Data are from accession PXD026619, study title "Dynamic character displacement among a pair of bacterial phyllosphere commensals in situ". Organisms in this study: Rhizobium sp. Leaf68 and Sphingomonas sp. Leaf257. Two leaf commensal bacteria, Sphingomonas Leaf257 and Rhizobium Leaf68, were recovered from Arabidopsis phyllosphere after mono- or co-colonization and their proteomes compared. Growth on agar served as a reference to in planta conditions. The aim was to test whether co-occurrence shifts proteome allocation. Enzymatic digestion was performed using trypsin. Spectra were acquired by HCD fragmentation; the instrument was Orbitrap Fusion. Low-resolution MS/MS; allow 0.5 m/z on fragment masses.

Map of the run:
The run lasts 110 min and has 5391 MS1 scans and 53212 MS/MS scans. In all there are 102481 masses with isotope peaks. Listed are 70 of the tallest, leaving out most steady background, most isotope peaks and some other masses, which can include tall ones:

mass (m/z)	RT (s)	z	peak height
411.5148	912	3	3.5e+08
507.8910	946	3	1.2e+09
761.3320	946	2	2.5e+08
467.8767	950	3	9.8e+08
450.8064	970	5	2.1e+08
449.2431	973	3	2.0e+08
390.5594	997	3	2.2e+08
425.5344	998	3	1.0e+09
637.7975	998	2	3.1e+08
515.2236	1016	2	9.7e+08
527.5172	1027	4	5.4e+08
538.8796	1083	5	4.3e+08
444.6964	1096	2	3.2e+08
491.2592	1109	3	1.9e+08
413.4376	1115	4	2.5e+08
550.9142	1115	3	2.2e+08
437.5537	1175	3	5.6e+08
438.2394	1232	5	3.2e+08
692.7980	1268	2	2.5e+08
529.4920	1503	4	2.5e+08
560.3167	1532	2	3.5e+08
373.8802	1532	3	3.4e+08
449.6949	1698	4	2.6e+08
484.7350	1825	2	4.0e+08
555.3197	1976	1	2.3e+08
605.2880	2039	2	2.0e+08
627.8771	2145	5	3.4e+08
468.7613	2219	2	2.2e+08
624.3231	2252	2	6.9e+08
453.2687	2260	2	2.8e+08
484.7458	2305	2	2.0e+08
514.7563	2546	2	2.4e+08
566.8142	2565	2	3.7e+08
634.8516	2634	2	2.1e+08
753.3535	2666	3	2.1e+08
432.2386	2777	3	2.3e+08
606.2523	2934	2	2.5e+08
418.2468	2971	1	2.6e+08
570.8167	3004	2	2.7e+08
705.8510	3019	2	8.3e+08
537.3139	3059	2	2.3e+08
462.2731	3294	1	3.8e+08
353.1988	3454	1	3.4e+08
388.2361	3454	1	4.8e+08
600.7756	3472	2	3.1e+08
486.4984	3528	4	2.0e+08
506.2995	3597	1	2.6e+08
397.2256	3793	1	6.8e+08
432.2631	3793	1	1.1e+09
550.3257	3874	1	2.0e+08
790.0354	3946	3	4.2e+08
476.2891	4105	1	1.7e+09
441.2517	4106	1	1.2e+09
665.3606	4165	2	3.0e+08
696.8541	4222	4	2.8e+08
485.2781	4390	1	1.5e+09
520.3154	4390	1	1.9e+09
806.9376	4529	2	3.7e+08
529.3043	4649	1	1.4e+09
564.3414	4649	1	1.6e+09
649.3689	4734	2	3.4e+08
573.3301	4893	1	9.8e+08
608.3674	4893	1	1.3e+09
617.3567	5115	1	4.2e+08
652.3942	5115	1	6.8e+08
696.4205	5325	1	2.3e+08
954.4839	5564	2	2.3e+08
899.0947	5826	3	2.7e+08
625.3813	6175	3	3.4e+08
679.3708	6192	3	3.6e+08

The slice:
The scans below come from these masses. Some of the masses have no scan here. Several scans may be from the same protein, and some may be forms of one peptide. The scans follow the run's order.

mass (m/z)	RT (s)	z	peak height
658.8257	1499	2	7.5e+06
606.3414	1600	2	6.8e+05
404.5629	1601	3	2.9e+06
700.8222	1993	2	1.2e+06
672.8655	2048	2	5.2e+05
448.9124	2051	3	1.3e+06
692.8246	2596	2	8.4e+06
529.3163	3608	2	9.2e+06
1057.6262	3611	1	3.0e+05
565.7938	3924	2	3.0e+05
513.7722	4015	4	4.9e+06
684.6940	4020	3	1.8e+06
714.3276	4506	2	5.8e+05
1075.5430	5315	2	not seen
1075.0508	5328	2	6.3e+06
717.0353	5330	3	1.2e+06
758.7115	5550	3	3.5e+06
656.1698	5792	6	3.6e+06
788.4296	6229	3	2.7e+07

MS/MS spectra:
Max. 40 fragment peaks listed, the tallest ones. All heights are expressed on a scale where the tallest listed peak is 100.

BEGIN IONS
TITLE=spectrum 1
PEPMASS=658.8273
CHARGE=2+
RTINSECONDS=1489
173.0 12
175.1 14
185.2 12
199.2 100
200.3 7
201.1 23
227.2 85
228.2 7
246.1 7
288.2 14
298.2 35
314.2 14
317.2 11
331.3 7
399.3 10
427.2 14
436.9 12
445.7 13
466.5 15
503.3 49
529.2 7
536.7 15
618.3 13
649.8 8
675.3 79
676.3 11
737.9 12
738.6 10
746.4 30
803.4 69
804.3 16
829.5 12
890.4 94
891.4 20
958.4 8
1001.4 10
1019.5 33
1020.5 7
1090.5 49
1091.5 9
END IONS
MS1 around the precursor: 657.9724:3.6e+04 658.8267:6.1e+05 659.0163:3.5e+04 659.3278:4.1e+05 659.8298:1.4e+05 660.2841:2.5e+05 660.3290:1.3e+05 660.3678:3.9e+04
Assignment: LLAESGAGDGEAAR
Match confidence: secure, 99%
Runners-up: none
Marked peaks: 175.1 y1, 199.2 a2, 227.2 b2, 246.1 y2, 298.2 b3, 317.2 y3, 399.3 a4, 427.2 b4, 436.9 y10-H2O^2+, 445.7 y10^2+, 503.3 y5, 536.7 y12-H2O^2+, 618.3 y6, 649.8 p-H2O^2+, 675.3 y7, 676.3 y7 isotope, 746.4 y8, 803.4 y9, 804.3 y9 isotope, 890.4 y10, 891.4 y10 isotope, 1001.4 y11-H2O, 1019.5 y11, 1020.5 y11 isotope, 1090.5 y12, 1091.5 y12 isotope

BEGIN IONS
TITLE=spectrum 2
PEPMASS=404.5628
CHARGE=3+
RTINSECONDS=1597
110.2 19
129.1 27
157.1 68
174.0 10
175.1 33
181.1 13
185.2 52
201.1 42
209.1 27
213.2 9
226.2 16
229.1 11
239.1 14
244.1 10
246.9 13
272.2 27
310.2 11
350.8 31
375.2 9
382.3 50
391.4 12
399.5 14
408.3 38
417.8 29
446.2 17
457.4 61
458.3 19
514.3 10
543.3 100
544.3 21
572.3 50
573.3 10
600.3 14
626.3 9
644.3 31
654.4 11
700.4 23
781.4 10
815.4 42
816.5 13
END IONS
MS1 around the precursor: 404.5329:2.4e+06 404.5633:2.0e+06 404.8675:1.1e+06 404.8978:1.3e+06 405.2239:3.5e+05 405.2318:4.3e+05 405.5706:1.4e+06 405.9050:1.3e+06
Assignment: ALIVDKDNAPR
Match confidence: secure, 99%
Runners-up: none
Marked peaks: 157.1 y1-H2O or a2, 175.1 y1, 185.2 b2, 229.1 y4^2+, 272.2 y2, 350.8 y6^2+, 408.3 y7^2+, 457.4 y4, 458.3 y4 isotope, 514.3 y9^2+, 572.3 y5, 573.3 y5 isotope, 700.4 y6, 815.4 y7, 816.5 y7 isotope

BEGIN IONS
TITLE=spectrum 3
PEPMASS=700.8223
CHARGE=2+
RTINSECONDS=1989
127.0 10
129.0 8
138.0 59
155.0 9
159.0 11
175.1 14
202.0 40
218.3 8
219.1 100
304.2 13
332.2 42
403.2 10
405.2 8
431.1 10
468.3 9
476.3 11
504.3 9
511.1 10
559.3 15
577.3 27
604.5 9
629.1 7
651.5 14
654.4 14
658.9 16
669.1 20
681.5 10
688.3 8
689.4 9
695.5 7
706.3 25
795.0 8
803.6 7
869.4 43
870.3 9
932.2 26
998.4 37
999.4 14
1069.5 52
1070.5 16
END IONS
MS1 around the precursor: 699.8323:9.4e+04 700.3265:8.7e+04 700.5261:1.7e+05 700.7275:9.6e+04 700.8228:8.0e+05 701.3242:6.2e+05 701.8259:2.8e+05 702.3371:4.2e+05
Assignment: AM[Oxidation]IAEYETATER
Match confidence: secure, 99%
Runners-up: none
Marked peaks: 175.1 y1, 219.1 b2, 304.2 y2 or a3, 332.2 b3, 403.2 b4, 405.2 y3, 476.3 y4, 504.3 a5, 559.3 y5-H2O, 577.3 y5, 688.3 y6-H2O, 695.5 b6, 706.3 y6, 869.4 y7, 870.3 y7 isotope, 998.4 y8, 999.4 y8 isotope, 1069.5 y9, 1070.5 y9 isotope

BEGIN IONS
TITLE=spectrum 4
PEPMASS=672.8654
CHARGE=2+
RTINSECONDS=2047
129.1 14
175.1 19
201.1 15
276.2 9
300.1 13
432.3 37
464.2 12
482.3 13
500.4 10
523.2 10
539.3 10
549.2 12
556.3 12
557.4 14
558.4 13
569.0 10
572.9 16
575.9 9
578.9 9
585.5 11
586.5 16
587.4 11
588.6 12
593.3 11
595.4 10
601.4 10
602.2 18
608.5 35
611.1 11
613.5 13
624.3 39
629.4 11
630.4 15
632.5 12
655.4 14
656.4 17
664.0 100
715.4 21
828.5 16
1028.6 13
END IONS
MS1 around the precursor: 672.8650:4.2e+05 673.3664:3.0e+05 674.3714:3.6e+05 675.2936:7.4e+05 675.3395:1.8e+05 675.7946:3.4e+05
Assignment: EAVSLIANDRTR
Match confidence: secure, 99%
Runners-up: none
Marked peaks: 175.1 y1, 201.1 b2, 276.2 y2, 300.1 b3, 432.3 y3, 482.3 b5-H2O, 500.4 b5, 572.9 y10^2+, 595.4 b6-H2O, 608.5 y11^2+, 613.5 b6, 664.0 p-H2O^2+, 715.4 y6-NH3, 828.5 y7-NH3, 1028.6 y9-NH3

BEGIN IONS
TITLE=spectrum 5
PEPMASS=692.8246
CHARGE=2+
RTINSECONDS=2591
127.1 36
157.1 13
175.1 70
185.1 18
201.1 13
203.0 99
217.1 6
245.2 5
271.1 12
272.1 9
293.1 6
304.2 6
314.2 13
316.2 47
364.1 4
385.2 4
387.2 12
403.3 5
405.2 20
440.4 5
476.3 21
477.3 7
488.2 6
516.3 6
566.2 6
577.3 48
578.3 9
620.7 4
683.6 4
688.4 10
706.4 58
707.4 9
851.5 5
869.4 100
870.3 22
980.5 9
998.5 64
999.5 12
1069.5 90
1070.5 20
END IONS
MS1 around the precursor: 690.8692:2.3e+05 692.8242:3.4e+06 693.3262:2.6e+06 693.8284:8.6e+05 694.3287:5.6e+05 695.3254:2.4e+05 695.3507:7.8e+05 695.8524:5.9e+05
Against scan 3, the neutral mass is about 16.00 Da lighter. Shared peaks include that scan's y3, y4, y5, y6, y7, y8 and y9. Shifted by that mass: scan 3's b2 to 203.0, b3 to 316.2, b4 to 387.2.
Assignment: AMIAEYETATER
Match confidence: secure, 99%
Runners-up: none
Marked peaks: 157.1 y1-H2O, 175.1 y1 or a2, 185.1 b2-H2O, 203.0 b2, 304.2 y2, 316.2 b3, 387.2 b4, 405.2 y3, 476.3 y4, 477.3 y4 isotope, 488.2 a5, 516.3 b5, 577.3 y5, 578.3 y5 isotope, 688.4 y6-H2O, 706.4 y6, 707.4 y6 isotope, 851.5 y7-H2O, 869.4 y7, 870.3 y7 isotope, 980.5 b9, 998.5 y8, 999.5 y8 isotope, 1069.5 y9, 1070.5 y9 isotope

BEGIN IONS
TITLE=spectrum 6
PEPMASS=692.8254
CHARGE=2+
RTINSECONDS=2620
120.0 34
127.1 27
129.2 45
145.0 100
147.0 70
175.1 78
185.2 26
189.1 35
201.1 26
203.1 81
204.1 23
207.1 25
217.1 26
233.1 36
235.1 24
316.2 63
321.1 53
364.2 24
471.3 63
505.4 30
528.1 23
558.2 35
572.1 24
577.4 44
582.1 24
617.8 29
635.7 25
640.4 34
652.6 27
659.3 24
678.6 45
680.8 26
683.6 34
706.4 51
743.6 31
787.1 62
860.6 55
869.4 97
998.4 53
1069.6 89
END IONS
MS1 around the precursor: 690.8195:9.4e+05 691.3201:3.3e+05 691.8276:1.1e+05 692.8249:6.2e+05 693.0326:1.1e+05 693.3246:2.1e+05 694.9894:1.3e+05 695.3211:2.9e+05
The same precursor as scan 5 and at about the same time. The peaks in common include scan 5's b2, b3, y5, y6, y7, y8 and y9.
Assignment: AMIAEYETATER
Match confidence: secure, 99%
Runners-up: none
Marked peaks: 175.1 y1 or a2, 185.2 b2-H2O, 203.1 b2, 316.2 b3, 577.4 y5, 683.6 p-H2O^2+, 706.4 y6, 869.4 y7, 998.4 y8, 1069.6 y9

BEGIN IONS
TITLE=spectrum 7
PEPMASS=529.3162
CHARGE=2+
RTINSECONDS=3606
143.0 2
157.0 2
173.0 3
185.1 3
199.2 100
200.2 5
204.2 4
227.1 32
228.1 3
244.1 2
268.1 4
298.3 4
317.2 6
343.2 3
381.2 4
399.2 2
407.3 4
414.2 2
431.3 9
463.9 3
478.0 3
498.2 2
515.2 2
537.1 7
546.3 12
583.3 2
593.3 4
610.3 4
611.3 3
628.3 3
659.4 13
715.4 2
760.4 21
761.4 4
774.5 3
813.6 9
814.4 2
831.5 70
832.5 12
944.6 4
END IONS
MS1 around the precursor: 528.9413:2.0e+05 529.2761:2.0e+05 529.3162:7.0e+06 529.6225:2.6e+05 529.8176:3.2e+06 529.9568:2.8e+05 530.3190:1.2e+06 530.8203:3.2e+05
Assignment: LIATLDNLGK
Match confidence: secure, 99%
Runners-up: none
Marked peaks: 199.2 a2, 204.2 y2, 227.1 b2, 298.3 b3, 317.2 y3, 381.2 b4-H2O, 399.2 b4, 414.2 y4-NH3, 431.3 y4, 546.3 y5, 659.4 y6, 760.4 y7, 761.4 y7 isotope, 813.6 y8-H2O, 831.5 y8, 832.5 y8 isotope, 944.6 y9

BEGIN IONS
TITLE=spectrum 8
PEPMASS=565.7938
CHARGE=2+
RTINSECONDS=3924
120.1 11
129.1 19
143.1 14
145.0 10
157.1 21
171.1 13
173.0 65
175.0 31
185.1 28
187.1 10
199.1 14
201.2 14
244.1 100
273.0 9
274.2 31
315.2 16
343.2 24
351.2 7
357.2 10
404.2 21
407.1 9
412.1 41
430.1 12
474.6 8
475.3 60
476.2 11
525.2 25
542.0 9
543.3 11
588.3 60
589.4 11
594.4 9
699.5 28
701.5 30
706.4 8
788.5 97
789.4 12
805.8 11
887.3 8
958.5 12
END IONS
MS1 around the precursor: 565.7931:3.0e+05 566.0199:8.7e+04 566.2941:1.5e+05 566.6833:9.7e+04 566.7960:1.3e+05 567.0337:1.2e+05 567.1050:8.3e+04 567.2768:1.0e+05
Assignment: [Carbamyl]-EAVSLIANDR
Match confidence: probable, 90%
Runners-up: none
Marked peaks: 145.0 a1, 157.1 y1-H2O, 173.0 b1, 175.0 y1, 244.1 b2, 315.2 a3, 343.2 b3, 351.2 y6^2+, 404.2 y3, 412.1 b4-H2O, 430.1 b4, 475.3 y4, 476.2 y4 isotope, 525.2 b5-H2O, 543.3 b5, 588.3 y5, 589.4 y5 isotope, 701.5 y6, 788.5 y7, 789.4 y7 isotope, 958.5 y9

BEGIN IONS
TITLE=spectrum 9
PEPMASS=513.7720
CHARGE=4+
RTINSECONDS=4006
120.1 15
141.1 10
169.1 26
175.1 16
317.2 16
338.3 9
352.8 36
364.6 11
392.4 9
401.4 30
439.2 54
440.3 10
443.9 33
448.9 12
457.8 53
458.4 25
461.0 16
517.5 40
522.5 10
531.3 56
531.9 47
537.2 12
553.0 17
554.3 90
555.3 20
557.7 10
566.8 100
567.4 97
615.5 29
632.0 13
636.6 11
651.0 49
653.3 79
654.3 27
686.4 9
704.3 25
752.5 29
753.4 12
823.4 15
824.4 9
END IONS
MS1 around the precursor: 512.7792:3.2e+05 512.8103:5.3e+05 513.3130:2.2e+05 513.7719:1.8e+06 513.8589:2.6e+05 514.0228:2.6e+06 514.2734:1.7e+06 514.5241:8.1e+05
Assignment: HSGLTHAPIFAPAVVDTYR
Match confidence: secure, 99%
Runners-up: none
Marked peaks: 120.1 imm(F), 175.1 y1, 317.2 b6^2+, 338.3 y2, 352.8 b7^2+, 401.4 b8^2+, 439.2 y3, 440.3 y3 isotope, 448.9 b9-H2O^2+, 457.8 b9^2+, 461.0 y8^2+, 522.5 b10-H2O^2+, 531.3 b10^2+, 554.3 y4, 555.3 y4 isotope, 566.8 b11^2+, 615.5 b12^2+, 651.0 b13^2+, 653.3 y5, 654.3 y5 isotope, 686.4 b7-H2O, 704.3 b7, 752.5 y6, 753.4 y6 isotope, 823.4 y7, 824.4 y7 isotope

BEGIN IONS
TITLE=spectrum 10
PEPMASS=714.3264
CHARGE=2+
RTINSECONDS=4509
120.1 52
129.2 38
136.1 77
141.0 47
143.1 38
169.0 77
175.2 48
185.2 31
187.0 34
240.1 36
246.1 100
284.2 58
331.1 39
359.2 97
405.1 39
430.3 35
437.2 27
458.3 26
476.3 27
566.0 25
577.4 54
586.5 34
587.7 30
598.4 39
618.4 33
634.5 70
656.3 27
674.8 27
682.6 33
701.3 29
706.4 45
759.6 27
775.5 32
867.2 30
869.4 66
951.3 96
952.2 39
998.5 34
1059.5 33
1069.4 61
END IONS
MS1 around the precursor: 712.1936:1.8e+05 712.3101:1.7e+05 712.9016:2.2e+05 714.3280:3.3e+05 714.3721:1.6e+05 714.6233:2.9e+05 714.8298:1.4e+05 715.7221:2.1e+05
Compared with scan 6, this peptide measures about 43.00 Da heavier. Recurring here: that scan's y5, y6, y7, y8 and y9. Moved by the same mass: scan 6's b2 to 246.1, b3 to 359.2.
Assignment: [Carbamyl]-AMIAEYETATER
Match confidence: probable, 90%
Runners-up: none
Marked peaks: 136.1 imm(Y), 175.2 y1, 246.1 b2, 331.1 a3, 359.2 b3, 405.1 y3, 430.3 b4, 458.3 y4-H2O, 476.3 y4, 577.4 y5, 706.4 y6, 869.4 y7, 998.5 y8, 1069.4 y9

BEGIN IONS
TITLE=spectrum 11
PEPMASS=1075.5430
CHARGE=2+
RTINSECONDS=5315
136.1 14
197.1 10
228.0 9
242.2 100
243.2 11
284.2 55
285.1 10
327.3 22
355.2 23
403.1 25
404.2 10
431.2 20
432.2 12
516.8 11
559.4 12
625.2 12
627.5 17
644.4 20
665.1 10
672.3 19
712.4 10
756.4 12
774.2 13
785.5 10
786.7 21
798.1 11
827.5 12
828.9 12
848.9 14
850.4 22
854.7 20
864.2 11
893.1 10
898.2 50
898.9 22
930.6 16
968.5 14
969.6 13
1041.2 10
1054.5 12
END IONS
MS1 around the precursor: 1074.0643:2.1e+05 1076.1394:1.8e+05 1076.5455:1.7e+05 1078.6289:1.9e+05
Assignment: AGIIPADFPVTVN[Deamidated]AASGYSGGGK
Match confidence: favoured, 75%
Runners-up: none
Marked peaks: 136.1 imm(Y), 242.2 b3, 327.3 a4, 355.2 b4, 625.2 y7, 712.4 y8, 785.5 b8, 898.2 y19^2+

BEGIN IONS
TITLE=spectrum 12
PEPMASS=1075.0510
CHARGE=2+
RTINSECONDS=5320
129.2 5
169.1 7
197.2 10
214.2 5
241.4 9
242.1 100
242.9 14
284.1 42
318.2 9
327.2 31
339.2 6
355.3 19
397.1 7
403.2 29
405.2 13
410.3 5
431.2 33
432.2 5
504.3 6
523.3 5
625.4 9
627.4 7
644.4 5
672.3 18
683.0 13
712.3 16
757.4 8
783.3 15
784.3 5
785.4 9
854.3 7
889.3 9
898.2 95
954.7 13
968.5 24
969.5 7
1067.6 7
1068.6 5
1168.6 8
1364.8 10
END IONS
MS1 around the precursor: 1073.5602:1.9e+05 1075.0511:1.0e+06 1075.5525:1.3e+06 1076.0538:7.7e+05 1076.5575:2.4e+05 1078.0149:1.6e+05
Assignment: AGIIPADFPVTVNAASGYSGGGK
Match confidence: secure, 99%
Runners-up: none
Marked peaks: 214.2 a3, 242.1 b3, 318.2 y4, 327.2 a4, 355.3 b4, 405.2 y5, 523.3 b6, 625.4 y7, 683.0 y15^2+, 712.3 y8, 757.4 a8, 783.3 y9, 784.3 y9 isotope, 785.4 b8, 854.3 y10, 898.2 y19^2+, 954.7 y20^2+, 968.5 y11, 969.5 y11 isotope, 1067.6 y12, 1068.6 y12 isotope, 1168.6 y13, 1364.8 y15

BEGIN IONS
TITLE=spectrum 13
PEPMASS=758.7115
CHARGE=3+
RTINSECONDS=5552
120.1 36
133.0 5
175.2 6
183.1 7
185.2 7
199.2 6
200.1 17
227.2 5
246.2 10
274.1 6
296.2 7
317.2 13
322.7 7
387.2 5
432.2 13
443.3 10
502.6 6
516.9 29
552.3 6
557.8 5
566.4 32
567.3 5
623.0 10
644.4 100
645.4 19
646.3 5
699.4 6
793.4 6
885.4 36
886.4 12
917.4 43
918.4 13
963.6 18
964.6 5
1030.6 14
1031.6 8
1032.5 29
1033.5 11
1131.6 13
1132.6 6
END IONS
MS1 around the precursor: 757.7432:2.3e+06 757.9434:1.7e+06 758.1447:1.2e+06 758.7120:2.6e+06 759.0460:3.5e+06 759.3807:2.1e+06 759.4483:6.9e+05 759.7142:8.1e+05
Assignment: REAINDADFVILC[Carbamidomethyl]LPDDAAR
Match confidence: secure, 99%
Runners-up: none
Marked peaks: 120.1 imm(F), 175.2 y1, 246.2 y2, 274.1 y5^2+, 317.2 y3, 322.7 y6^2+, 432.2 y4, 443.3 b8^2+, 516.9 b9^2+, 566.4 b10^2+ or b5-H2O, 623.0 b11^2+, 644.4 y6, 645.4 y6 isotope, 699.4 b6, 885.4 b8, 886.4 b8 isotope, 917.4 y8, 918.4 y8 isotope, 1030.6 y9, 1031.6 y9 isotope, 1032.5 b9, 1033.5 b9 isotope, 1131.6 b10, 1132.6 b10 isotope

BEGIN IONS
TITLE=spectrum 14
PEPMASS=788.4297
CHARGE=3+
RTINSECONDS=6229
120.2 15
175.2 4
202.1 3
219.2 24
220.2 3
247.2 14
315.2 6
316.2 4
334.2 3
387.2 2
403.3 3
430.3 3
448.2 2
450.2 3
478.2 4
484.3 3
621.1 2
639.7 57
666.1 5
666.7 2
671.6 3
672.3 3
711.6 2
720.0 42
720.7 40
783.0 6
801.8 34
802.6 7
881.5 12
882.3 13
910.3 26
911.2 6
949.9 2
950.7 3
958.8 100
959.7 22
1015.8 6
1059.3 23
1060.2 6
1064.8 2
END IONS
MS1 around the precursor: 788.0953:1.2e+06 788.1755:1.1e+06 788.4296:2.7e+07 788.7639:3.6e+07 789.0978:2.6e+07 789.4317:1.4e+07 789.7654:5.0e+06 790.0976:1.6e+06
Assignment: FVSNPGC[Carbamidomethyl]YPTGFLALVRPLVR
Match confidence: secure, 99%
Runners-up: none
Marked peaks: 120.2 imm(F), 175.2 y1, 219.2 a2, 247.2 b2, 334.2 b3, 387.2 y3, 430.3 b4-H2O, 448.2 b4, 484.3 y4, 621.1 y11^2+, 639.7 y17^3+, 720.0 y13^2+, 801.8 y14^2+, 881.5 y15^2+, 910.3 y16^2+, 958.8 y17^2+, 1015.8 y18^2+, 1059.3 y19^2+

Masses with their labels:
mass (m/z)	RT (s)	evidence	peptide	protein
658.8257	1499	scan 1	LLAESGAGDGEAAR	Enoyl-CoA hydratase/isomerase family protein (A0ABU5LLS6)
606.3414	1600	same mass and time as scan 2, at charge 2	ALIVDKDNAPR	Enoyl-CoA hydratase/isomerase family protein (A0ABU5LLS6)
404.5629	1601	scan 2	ALIVDKDNAPR	Enoyl-CoA hydratase/isomerase family protein (A0ABU5LLS6)
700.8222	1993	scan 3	AM[Oxidation]IAEYETATER	argC
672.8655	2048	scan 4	EAVSLIANDRTR	argC
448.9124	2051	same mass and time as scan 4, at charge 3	EAVSLIANDRTR	argC
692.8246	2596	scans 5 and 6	AMIAEYETATER	argC
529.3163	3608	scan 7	LIATLDNLGK	argC
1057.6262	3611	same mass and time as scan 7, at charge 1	LIATLDNLGK	argC
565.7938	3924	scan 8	[Carbamyl]-EAVSLIANDR	argC
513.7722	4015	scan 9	HSGLTHAPIFAPAVVDTYR	argC
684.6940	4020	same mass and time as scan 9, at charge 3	HSGLTHAPIFAPAVVDTYR	argC
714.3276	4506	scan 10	[Carbamyl]-AMIAEYETATER	argC
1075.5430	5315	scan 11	AGIIPADFPVTVN[Deamidated]AASGYSGGGK (uncertain)	argC, if the peptide is right
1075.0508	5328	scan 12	AGIIPADFPVTVNAASGYSGGGK	argC
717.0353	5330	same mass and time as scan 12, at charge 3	AGIIPADFPVTVNAASGYSGGGK	argC
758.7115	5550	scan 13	REAINDADFVILC[Carbamidomethyl]LPDDAAR	argC
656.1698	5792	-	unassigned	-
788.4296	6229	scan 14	FVSNPGC[Carbamidomethyl]YPTGFLALVRPLVR	argC

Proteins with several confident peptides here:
- Scans 1 and 2: 2 peptides of Enoyl-CoA hydratase/isomerase family protein (N4G62_02430, A0ABU5LLS6, Sphingomonas sanguinis). These scans cover residues 69-82 and 307-317 of its 349 residues.
- Scans 3, 4, 5, 6, 7, 8, 9, 10, 12, 13 and 14: 8 peptides of N-acetyl-gamma-glutamyl-phosphate reductase (argC, A0A147IRH1, Sphingomonas sanguinis). These scans cover residues 45-76, 110-165, 185-203 and 275-284 of its 308 residues. Scan 11 may belong here too.